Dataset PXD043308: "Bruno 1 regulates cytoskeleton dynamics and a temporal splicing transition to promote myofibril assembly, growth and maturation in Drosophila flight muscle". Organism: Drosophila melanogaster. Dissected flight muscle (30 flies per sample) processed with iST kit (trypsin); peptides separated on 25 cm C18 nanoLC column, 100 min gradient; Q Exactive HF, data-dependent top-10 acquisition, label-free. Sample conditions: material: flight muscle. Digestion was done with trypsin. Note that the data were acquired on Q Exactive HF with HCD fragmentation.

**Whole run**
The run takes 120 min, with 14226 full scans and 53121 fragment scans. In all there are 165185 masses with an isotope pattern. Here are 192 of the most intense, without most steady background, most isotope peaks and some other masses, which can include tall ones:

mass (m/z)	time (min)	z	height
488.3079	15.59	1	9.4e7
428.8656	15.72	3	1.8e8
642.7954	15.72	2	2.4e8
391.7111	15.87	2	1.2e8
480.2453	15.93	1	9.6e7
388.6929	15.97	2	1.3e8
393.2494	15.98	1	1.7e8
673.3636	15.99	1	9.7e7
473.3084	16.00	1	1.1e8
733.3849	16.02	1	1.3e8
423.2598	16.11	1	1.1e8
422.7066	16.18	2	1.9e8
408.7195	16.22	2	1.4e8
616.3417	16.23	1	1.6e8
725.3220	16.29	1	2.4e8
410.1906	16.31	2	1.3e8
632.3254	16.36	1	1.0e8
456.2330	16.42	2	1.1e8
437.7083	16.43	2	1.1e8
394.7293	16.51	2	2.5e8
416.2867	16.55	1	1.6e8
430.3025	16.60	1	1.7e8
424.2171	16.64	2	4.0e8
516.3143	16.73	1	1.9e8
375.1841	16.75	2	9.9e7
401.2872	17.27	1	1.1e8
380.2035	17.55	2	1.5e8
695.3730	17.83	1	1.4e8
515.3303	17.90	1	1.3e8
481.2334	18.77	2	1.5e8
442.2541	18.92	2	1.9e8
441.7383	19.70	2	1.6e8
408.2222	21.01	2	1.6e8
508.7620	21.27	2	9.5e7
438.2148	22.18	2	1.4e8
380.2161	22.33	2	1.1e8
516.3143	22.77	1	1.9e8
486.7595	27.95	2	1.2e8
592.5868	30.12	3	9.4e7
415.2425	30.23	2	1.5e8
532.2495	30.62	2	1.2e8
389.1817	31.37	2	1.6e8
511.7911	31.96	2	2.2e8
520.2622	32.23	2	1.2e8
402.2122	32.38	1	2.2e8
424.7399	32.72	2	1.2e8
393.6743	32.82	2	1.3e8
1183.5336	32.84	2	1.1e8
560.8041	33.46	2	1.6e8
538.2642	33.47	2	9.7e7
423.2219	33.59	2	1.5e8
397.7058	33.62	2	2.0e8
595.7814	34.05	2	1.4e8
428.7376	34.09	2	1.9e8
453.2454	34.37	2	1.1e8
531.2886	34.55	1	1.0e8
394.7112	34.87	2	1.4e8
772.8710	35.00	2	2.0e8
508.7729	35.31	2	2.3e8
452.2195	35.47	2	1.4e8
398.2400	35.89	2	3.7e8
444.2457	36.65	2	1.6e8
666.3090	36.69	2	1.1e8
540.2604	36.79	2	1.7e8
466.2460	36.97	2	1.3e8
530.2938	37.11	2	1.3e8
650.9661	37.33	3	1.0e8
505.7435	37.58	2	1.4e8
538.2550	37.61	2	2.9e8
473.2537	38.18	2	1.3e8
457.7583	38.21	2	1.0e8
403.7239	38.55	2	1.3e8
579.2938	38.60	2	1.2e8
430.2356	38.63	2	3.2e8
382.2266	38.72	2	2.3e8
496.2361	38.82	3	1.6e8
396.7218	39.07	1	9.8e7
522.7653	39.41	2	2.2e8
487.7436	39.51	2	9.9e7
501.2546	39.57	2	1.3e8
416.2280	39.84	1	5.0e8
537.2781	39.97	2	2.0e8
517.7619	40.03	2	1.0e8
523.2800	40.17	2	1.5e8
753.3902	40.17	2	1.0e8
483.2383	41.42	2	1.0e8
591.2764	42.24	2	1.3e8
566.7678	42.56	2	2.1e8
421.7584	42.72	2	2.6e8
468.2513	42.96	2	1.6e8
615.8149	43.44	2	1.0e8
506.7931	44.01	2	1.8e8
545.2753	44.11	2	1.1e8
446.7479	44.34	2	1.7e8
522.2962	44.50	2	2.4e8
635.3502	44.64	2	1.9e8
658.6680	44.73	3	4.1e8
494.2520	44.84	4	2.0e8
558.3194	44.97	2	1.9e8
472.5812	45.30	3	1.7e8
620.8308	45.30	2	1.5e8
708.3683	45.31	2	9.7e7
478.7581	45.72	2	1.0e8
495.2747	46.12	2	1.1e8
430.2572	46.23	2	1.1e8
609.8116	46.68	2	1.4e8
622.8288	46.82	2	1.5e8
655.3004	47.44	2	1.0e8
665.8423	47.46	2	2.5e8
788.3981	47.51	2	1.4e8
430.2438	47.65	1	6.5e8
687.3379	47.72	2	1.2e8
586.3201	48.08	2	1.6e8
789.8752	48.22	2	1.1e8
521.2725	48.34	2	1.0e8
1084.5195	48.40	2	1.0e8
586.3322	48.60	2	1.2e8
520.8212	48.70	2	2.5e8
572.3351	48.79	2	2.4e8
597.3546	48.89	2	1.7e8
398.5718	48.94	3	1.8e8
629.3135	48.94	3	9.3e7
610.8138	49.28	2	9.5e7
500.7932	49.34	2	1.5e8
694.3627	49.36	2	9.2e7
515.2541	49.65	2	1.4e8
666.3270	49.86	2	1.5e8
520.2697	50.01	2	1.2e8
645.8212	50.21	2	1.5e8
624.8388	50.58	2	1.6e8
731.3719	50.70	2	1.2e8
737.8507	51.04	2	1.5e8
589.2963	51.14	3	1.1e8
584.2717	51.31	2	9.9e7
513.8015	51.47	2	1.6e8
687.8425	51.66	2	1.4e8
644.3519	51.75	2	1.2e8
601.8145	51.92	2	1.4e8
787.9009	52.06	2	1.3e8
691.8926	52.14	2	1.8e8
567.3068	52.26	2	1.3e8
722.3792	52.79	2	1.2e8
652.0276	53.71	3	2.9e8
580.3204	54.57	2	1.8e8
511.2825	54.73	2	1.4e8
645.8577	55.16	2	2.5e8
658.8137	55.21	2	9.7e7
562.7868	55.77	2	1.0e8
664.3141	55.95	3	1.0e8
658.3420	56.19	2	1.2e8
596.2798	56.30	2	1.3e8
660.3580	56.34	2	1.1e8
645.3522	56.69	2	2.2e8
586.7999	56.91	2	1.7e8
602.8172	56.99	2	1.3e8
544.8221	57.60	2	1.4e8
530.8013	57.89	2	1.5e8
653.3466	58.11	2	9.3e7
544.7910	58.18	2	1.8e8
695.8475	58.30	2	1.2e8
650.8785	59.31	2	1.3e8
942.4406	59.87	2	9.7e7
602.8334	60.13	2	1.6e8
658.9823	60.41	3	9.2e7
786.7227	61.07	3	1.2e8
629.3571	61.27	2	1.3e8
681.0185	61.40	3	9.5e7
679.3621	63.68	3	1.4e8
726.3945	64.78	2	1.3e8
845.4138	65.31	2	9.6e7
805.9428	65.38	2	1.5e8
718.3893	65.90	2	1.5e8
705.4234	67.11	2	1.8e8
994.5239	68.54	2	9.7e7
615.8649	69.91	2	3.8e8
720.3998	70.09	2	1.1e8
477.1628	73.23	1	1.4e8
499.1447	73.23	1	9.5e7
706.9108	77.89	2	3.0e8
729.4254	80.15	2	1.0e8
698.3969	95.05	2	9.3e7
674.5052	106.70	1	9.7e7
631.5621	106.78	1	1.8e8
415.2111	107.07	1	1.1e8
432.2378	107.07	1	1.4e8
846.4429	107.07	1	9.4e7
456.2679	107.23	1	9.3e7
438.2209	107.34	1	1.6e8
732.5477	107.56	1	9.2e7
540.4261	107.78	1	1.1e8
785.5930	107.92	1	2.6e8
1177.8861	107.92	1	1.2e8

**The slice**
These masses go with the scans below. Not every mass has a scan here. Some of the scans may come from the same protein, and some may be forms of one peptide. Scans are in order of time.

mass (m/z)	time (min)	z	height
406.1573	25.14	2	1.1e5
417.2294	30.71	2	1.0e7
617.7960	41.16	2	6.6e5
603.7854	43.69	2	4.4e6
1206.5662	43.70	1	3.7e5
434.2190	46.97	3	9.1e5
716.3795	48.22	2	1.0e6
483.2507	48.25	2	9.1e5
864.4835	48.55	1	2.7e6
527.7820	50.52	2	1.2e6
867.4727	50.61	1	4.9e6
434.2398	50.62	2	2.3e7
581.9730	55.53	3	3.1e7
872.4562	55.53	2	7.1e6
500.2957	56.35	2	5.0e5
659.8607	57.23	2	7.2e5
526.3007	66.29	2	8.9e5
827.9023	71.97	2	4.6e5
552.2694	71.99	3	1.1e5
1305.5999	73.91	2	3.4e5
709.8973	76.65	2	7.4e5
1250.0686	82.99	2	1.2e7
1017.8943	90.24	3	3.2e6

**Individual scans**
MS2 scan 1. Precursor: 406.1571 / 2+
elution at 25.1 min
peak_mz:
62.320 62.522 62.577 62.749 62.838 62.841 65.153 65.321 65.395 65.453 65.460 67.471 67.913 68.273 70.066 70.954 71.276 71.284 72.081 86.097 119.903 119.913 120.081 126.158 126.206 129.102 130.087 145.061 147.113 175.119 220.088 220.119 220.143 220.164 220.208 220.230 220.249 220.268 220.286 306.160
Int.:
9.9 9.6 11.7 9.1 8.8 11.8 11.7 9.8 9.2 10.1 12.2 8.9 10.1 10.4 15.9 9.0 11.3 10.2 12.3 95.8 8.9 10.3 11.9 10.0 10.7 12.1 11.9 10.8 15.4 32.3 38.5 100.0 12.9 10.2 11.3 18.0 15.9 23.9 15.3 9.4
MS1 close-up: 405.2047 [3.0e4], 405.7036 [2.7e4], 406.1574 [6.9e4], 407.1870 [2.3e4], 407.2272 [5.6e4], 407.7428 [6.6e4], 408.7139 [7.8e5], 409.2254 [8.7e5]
Peaks accounted for: no assignments
Ranked matches: none found

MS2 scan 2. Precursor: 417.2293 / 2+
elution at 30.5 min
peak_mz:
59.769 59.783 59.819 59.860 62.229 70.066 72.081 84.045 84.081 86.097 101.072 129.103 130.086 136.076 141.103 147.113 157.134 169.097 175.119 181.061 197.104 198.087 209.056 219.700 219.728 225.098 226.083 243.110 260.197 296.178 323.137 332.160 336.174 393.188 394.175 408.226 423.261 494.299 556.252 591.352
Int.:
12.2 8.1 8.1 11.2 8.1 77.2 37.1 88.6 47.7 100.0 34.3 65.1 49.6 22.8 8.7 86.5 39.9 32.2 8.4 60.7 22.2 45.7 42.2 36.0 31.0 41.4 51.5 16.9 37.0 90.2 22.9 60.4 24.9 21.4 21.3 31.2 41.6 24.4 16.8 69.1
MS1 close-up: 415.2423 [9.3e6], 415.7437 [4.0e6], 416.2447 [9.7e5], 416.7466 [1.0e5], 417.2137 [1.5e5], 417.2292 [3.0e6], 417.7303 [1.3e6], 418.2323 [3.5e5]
Peaks accounted for:
ion	m/z
y1	147.11
y2	260.20
y3	423.26
y4	494.30
y5	591.35
y5++	296.18
b2	243.11
y1-H2O	129.10
y1-NH3	130.09
b2-H2O	225.10
b2-NH3	226.08
b3-NH3	323.14
b4-H2O	393.19
b4-NH3	394.18
b5-H2O	556.25
a1	101.07
precursor-H2O++	408.23
int. PA-CO	141.10
int. PA	169.10
int. PAY	332.16
Imm-P	70.07
Imm-Q-NH3	84.05
Imm-K-NH3	84.08
Imm-L/I	86.10
Imm-Y	136.08
Ranked matches:
1. QNPAYLK (0.99)
Protein: Prohibitin (Phb2, A8DYI6)

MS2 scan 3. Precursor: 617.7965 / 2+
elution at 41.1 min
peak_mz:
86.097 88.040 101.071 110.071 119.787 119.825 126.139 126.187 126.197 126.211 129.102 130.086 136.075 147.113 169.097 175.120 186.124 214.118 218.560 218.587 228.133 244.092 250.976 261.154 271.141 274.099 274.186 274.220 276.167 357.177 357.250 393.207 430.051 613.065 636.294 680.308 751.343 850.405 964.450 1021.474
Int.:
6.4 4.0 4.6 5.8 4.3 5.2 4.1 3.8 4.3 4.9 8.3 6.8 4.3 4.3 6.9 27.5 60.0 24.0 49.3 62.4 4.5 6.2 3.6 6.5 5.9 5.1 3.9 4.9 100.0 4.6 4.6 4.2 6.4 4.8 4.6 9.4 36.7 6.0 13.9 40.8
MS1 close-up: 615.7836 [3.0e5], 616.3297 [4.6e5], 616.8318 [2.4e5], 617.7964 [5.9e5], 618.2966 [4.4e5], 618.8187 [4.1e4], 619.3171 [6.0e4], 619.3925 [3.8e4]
Peaks accounted for:
ion	m/z
y1	175.12
y6	680.31
y7	751.34
y8	850.41
y9	964.45
y10	1021.47
b2	214.12
b3	271.14
a2	186.12
Ranked matches:
1. NVGNVASSMAER (0.99)
Protein: Prohibitin (Phb2, A8DYI6)

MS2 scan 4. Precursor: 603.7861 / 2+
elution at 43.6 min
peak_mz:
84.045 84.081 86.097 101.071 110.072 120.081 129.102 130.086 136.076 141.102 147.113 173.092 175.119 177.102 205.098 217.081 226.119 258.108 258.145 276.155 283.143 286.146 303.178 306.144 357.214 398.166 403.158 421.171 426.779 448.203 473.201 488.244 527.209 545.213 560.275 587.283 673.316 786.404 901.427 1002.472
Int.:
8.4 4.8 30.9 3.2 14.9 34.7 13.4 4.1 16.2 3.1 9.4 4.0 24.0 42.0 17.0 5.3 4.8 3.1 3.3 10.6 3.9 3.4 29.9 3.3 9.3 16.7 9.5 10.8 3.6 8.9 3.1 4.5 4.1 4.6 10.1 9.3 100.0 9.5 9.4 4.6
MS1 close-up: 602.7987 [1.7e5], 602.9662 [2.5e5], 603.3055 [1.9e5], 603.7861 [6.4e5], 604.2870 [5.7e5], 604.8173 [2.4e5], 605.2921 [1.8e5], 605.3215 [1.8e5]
Peaks accounted for:
ion	m/z
y1	147.11
y2	276.16
y4	448.20
y6	673.32
y7	786.40
y8	901.43
y9	1002.47
b2	205.10
b3	306.14
b4	421.17
y1-H2O	129.10
y1-NH3	130.09
y2-H2O	258.15
b4-H2O	403.16
a2	177.10
int. TD	217.08
int. PQ	226.12
int. PQGD	398.17
int. PQGDE	527.21
Imm-E-H2O	84.05
Imm-K-NH3	84.08
Imm-L/I	86.10
Imm-Q	101.07
Imm-F	120.08
Ranked matches:
1. GFTDIPQGDEK (0.99)
Protein: Cathepsin L1 (CtsL1, Q95029)

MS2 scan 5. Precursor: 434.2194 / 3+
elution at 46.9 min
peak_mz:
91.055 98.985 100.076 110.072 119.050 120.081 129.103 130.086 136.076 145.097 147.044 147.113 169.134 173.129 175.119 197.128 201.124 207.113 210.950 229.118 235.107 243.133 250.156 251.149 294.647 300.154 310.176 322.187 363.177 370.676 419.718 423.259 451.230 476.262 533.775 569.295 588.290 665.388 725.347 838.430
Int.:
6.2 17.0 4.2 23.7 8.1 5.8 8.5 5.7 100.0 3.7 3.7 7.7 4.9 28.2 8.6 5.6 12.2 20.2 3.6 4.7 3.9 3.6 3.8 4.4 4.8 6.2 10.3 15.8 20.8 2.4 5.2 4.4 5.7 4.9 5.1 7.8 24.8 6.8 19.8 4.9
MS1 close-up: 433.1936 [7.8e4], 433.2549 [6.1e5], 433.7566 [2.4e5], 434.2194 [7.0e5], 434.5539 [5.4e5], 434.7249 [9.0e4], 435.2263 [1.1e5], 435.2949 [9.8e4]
Peaks accounted for:
ion	m/z
y1	175.12
y2	322.19
y3	451.23
y4	588.29
y4++	294.65
y5	725.35
y5++	363.18
y6	838.43
y6++	419.72
y7++	476.26
y8++	533.78
y9++	569.30
b2	235.11
a2	207.11
int. DL-CO	201.12
int. DL	229.12
int. LH	251.15
int. ADL	300.15
Imm-H	110.07
Imm-F	120.08
Imm-Y	136.08
Ranked matches:
1. YADLLHHEFR (0.99)
Protein: Cathepsin L1 (CtsL1, Q95029)

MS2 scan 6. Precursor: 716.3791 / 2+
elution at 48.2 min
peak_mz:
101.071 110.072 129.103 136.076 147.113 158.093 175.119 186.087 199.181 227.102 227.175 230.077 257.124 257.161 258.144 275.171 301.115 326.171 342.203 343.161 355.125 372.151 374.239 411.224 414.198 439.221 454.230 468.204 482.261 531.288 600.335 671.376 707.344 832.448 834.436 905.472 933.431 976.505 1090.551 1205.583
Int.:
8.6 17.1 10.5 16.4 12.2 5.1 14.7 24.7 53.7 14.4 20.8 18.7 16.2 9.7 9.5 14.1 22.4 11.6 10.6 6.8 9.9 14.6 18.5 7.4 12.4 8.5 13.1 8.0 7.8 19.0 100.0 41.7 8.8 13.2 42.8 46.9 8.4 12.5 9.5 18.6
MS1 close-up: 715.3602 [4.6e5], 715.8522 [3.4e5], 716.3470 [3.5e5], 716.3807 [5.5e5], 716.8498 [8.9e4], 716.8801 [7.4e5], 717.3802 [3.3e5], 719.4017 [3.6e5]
Peaks accounted for:
ion	m/z
y1	147.11
y2	275.17
y3	374.24
y5	600.34
y6	671.38
y7	834.44
y8	905.47
y9	976.51
y10	1090.55
y11	1205.58
b2	227.18
b3	342.20
y1-H2O	129.10
y2-H2O	257.16
y2-NH3	258.14
b4-NH3	439.22
a2	199.18
int. NA-CO	158.09
int. NA	186.09
int. PE	227.10
int. DN	230.08
int. NAA	257.12
int. DNA	301.12
int. PEV	326.17
int. LDN	343.16
int. DNAA	372.15
int. LDNA	414.20
int. PEVQ	454.23
Imm-Q	101.07
Imm-Y	136.08
Ranked matches:
1. LLDNAAYAPEVQK (0.99)
Protein: Palmitoyl-protein thioesterase 1 (Ppt1, Q9W3C7)

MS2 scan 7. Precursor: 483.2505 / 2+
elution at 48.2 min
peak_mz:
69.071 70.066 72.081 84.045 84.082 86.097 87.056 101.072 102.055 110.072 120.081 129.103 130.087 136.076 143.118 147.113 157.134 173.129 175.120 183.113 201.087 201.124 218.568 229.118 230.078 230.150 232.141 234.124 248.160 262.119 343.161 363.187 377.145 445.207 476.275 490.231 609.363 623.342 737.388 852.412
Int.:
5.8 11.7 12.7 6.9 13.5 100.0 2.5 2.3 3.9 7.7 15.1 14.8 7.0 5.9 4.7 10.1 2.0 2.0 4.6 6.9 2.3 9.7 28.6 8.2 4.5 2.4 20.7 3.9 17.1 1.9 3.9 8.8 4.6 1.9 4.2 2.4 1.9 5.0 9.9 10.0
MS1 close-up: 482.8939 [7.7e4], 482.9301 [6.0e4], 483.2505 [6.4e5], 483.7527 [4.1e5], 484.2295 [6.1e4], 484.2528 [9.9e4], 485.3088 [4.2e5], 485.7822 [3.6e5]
Peaks accounted for:
ion	m/z
y1	147.11
y2	248.16
y3	363.19
y4	476.28
y5	623.34
y6	737.39
y7	852.41
b2	229.12
b3	343.16
b4	490.23
y1-H2O	129.10
y1-NH3	130.09
y2-H2O	230.15
a2	201.12
int. DN	230.08
int. NF-CO	234.12
int. NF	262.12
int. DNF	377.15
Imm-K-NH3	84.08
Imm-L/I	86.10
Imm-N	87.06
Imm-F	120.08
Ranked matches:
1. IDNFLDTK (0.99)
Protein: RE65233p (CG15250, Q9W2Z9)

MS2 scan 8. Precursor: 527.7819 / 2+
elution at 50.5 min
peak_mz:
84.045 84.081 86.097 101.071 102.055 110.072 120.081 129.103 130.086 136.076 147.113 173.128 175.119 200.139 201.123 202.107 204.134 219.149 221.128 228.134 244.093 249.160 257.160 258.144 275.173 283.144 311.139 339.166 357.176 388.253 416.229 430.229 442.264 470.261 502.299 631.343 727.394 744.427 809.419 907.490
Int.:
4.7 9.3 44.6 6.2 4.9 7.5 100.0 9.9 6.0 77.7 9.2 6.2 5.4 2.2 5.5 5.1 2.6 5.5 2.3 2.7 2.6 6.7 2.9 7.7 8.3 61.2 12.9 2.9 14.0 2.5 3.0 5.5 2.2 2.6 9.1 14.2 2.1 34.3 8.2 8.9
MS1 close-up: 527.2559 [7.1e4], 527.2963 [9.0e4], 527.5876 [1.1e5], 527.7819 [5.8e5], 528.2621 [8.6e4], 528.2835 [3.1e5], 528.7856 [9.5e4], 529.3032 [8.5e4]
Peaks accounted for:
ion	m/z
y1	147.11
y2	275.17
y3	388.25
y4	502.30
y5	631.34
y6	744.43
y7	907.49
b2	311.14
y1-H2O	129.10
y1-NH3	130.09
y2-H2O	257.16
y2-NH3	258.14
y6-NH3	727.39
a2	283.14
int. NL-CO	200.14
int. NL	228.13
int. EN	244.09
int. IEN-H2O	339.17
int. IEN	357.18
int. IENL	470.26
Imm-E-H2O	84.05
Imm-K-NH3	84.08
Imm-L/I	86.10
Imm-Q	101.07
Imm-E	102.06
Imm-F	120.08
Imm-Y	136.08
Ranked matches:
1. FYIENLQK (0.99)
Protein: Palmitoyl-protein thioesterase 1 (Ppt1, Q9W3C7)

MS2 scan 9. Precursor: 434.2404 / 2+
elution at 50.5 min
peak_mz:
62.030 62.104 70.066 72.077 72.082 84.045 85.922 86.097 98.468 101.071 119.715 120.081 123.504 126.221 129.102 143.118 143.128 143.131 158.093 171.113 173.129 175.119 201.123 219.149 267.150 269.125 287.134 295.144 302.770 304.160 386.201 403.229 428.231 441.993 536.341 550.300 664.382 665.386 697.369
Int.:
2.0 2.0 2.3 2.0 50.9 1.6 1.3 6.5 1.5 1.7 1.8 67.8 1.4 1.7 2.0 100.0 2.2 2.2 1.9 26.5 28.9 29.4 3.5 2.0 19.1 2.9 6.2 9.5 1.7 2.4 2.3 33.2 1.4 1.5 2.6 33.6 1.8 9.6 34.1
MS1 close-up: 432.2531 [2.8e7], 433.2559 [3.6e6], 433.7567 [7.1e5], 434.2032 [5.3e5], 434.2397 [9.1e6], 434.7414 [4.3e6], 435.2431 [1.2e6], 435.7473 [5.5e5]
Peaks accounted for:
ion	m/z
y1	175.12
y2	304.16
y3	403.23
y4	550.30
y5	697.37
b2	171.11
y1-NH3	158.09
y2-NH3	287.13
y3-NH3	386.20
a2	143.12
int. FF-CO	267.15
int. FF	295.14
Imm-V	72.08
Imm-E-H2O	84.05
Imm-F	120.08
Ranked matches:
1. AVFFVER (0.99)
Protein: Prohibitin (Phb2, A8DYI6)

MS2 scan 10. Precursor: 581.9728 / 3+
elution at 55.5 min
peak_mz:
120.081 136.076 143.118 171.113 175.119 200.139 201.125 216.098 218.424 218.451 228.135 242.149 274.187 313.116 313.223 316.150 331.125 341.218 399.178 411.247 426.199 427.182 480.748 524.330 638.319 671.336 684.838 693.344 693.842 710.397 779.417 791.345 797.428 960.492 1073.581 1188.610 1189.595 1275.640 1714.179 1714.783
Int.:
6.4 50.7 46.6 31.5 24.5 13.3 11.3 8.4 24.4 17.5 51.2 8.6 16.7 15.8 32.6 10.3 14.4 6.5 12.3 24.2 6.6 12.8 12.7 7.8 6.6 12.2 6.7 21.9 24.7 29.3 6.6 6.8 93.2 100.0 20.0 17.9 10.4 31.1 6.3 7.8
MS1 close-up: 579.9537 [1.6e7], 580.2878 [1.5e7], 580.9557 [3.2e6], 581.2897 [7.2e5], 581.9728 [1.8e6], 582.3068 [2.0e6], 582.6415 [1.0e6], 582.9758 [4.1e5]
Peaks accounted for:
ion	m/z
y1	175.12
y2	274.19
y3	411.25
y4	524.33
y6	710.40
y7	797.43
y8	960.49
y8++	480.75
y9	1073.58
y10	1188.61
y11	1275.64
y11++	638.32
b2	171.11
b3	228.14
b4	341.22
b7	671.34
y7-H2O	779.42
y12-H2O++	693.34
y12-NH3++	693.84
a2	143.12
a3	200.14
a4	313.22
int. QS	216.10
int. IQ	242.15
int. QSD-H2O	313.12
int. SDI	316.15
int. QSD	331.13
Imm-Y	136.08
Ranked matches:
1. LGGIQSDIYSEGLHVR (0.99)
Protein: Prohibitin (Phb2, A8DYI6)

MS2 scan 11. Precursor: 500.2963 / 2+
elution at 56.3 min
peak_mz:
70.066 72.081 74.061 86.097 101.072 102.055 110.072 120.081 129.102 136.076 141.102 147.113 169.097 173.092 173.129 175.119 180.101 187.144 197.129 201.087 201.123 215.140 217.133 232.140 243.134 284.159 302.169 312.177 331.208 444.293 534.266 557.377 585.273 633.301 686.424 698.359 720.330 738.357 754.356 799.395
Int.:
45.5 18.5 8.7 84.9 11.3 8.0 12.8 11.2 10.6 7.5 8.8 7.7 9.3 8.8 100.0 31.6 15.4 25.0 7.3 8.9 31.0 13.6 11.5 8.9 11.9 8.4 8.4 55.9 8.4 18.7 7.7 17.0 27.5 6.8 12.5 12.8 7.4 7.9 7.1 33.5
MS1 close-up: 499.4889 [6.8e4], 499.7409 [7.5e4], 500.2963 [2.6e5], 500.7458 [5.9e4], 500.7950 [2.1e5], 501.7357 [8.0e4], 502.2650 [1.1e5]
Peaks accounted for:
ion	m/z
y1	175.12
y2	232.14
y3	331.21
y4	444.29
y5	557.38
y6	686.42
b2	201.09
a1	102.06
a2	173.09
Imm-V	72.08
Imm-L/I	86.10
Ranked matches:
1. EALEILVGR (0.99)
Protein: ubiquitinyl hydrolase 1 (Usp10, Q9W0L7)

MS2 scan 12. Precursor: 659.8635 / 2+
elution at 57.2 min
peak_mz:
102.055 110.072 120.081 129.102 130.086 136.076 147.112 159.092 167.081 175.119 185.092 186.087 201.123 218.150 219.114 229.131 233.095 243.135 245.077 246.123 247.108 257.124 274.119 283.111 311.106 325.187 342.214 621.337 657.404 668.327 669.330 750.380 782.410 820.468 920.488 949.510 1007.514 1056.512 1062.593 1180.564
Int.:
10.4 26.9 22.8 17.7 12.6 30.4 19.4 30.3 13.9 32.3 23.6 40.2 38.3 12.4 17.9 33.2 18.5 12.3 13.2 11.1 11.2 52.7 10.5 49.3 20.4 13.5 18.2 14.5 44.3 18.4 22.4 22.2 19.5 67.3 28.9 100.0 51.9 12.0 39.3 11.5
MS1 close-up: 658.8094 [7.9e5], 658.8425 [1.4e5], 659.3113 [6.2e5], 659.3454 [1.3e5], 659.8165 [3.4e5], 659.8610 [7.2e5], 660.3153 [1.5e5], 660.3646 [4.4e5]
Peaks accounted for:
ion	m/z
y1	175.12
y6	657.40
y7	820.47
y8	949.51
y9	1062.59
b3	186.09
b4	257.12
a4	229.13
Imm-E	102.06
Imm-Y	136.08
Ranked matches:
1. AGGAIEYGQALLR (0.90)
Protein: WW domain binding protein 2, isoform E (Wbp2, Q9VU19)

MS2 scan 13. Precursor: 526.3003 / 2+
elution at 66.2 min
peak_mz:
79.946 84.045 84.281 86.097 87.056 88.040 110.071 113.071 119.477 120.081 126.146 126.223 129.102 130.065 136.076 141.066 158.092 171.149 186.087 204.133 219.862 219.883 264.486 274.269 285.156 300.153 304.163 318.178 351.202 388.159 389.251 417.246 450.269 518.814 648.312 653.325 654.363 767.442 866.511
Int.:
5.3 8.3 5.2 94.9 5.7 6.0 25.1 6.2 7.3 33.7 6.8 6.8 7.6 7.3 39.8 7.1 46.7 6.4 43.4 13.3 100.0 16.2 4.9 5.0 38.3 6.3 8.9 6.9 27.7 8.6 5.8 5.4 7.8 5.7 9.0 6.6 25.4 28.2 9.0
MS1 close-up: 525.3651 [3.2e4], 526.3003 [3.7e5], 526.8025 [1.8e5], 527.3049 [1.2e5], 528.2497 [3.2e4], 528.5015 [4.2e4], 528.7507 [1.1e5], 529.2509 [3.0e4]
Peaks accounted for:
ion	m/z
y2	204.13
y3	351.20
y4	450.27
y6	654.36
y7	767.44
y8	866.51
b2	186.09
b3	285.16
y1-H2O	129.10
a1	87.06
a2	158.09
int. GFV	304.16
int. LGF	318.18
int. VLGF	417.25
Imm-L/I	86.10
Imm-F	120.08
Ranked matches:
1. NAVLGFVFGK (0.99)
Protein: RE65233p (CG15250, Q9W2Z9)

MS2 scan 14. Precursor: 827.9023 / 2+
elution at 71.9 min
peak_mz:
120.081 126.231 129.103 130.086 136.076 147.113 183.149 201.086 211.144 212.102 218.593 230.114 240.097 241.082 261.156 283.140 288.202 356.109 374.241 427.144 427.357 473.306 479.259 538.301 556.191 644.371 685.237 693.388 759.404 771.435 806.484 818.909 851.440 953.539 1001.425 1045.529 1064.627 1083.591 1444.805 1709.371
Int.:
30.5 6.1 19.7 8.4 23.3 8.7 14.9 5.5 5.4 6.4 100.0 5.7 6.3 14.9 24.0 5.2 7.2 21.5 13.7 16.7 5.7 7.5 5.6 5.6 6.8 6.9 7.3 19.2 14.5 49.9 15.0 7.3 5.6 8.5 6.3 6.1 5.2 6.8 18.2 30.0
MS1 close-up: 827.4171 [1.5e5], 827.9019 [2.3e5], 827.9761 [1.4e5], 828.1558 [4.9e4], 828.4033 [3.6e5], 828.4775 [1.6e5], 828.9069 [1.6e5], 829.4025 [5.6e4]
Peaks accounted for:
ion	m/z
y1	147.11
y2	261.16
y3	374.24
y4	473.31
y6	693.39
y7	806.48
y8	953.54
y1-H2O	129.10
y1-NH3	130.09
b2-H2O	240.10
b2-NH3	241.08
b3-NH3	356.11
b4-NH3	427.14
b5-NH3	556.19
b6-NH3	685.24
b9-H2O	1001.43
a2	230.11
precursor-H2O++	818.91
int. AE	201.09
Imm-F	120.08
Imm-Y	136.08
Ranked matches:
1. QEDAEEFLGYVLNK (0.99)
Protein: ubiquitinyl hydrolase 1 (Usp10, Q9W0L7)

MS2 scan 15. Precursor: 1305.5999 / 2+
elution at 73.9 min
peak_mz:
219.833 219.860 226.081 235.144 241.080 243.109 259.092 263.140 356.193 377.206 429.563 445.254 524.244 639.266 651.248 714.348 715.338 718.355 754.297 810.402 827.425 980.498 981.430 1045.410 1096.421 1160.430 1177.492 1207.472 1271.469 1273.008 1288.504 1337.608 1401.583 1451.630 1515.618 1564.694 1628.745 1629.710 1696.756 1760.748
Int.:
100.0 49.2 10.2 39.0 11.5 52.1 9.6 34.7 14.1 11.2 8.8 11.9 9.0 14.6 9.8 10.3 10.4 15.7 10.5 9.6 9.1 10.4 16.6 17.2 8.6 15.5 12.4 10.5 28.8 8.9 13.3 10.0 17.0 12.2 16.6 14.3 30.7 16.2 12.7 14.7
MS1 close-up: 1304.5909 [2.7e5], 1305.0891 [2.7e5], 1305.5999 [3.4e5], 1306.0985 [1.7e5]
Peaks accounted for:
ion	m/z
y3	377.21
y4	524.24
y5	639.27
y6	754.30
y9	1045.41
y10	1160.43
y11	1288.50
y12	1401.58
y13	1515.62
b2	263.14
y11-NH3	1271.47
y13-CH4SO	1451.63
a2	235.14
int. NIQ	356.19
Ranked matches:
1. VYLSADSLMLNIQDSGFDDM(ox)TEK with an M+2 precursor (0.75)
2. VYLSADSLMLN(deam)IQDSGFDDM(ox)TEK with an M+1 precursor (0.15)
Deamidation and a 13C precursor both add about 1 Da.
Protein: Prohibitin (Phb2, A8DYI6)

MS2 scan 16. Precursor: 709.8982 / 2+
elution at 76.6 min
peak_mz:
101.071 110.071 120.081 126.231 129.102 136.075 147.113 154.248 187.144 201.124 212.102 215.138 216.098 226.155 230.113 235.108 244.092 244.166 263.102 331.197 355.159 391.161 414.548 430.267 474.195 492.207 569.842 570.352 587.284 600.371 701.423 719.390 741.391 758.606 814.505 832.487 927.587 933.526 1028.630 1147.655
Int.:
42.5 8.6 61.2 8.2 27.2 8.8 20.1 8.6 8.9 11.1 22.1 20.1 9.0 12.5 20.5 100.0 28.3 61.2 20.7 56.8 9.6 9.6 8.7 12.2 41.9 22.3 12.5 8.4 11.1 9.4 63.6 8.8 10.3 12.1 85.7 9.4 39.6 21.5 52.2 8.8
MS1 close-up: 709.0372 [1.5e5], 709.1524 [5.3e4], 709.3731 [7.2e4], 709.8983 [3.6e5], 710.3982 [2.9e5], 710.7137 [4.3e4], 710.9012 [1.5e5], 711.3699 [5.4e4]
Peaks accounted for:
ion	m/z
y1	147.11
y2	244.17
y3	331.20
y4	430.27
y6	600.37
y7	701.42
y8	814.51
y9	927.59
y10	1028.63
b2	263.10
b3	391.16
b4	492.21
y1-H2O	129.10
y2-H2O	226.16
y11-H2O++	569.84
b4-H2O	474.20
b5-H2O	587.28
a2	235.11
int. TL-CO	187.14
int. QT-H2O	212.10
int. TL	215.14
int. QT	230.11
Imm-Q	101.07
Imm-F	120.08
Ranked matches:
1. DFQTLITAVVSPK (0.99)
Protein: RE65233p (CG15250, Q9W2Z9)

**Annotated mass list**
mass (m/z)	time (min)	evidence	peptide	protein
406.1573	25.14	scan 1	unknown	-
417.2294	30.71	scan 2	QNPAYLK	Phb2
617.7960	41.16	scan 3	NVGNVASSMAER	Phb2
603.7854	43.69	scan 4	GFTDIPQGDEK	CtsL1
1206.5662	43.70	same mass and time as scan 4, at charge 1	GFTDIPQGDEK	CtsL1
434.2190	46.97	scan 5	YADLLHHEFR	CtsL1
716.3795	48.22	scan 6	LLDNAAYAPEVQK	Ppt1
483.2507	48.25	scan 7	IDNFLDTK	RE65233p (Q9W2Z9)
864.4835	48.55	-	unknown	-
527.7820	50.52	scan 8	FYIENLQK	Ppt1
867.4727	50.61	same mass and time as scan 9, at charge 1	AVFFVER	Phb2
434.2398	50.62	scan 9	AVFFVER	Phb2
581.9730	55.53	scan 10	LGGIQSDIYSEGLHVR	Phb2
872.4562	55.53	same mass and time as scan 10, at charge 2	LGGIQSDIYSEGLHVR	Phb2
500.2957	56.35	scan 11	EALEILVGR	Usp10
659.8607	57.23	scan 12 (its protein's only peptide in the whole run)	AGGAIEYGQALLR	Wbp2 (rests on one peptide)
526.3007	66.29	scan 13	NAVLGFVFGK	RE65233p (Q9W2Z9)
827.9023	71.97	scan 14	QEDAEEFLGYVLNK	Usp10
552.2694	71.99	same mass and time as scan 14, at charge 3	QEDAEEFLGYVLNK	Usp10
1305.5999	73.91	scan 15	VYLSADSLMLNIQDSGFDDM(ox)TEK with an M+2 precursor (uncertain)	Phb2
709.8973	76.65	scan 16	DFQTLITAVVSPK	RE65233p (Q9W2Z9)
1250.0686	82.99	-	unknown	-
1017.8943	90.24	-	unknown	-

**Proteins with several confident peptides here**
- Scans 2, 3, 9, 10 and 15: 5 peptides of Prohibitin (Phb2, A8DYI6). These scans cover residues 57-72, 211-217, 245-251, 272-294 and 325-336 of its 338 residues.
- Scans 4 and 5: 2 peptides of Cathepsin L1 (CtsL1, Q95029). These scans cover residues 111-120 and 264-274 of its 371 residues.
- Scans 6 and 8: 2 peptides of Palmitoyl-protein thioesterase 1 (Ppt1, Q9W3C7). These scans cover residues 174-186 and 222-229 of its 314 residues.
- Scans 7, 13 and 16: 3 peptides of RE65233p (CG15250, Q9W2Z9). These scans cover residues 75-92 and 120-132 of its 208 residues.
- Scans 11 and 14: 2 peptides of ubiquitinyl hydrolase 1 (Usp10, Q9W0L7). These scans cover residues 1224-1237 and 1335-1343 of its 1517 residues.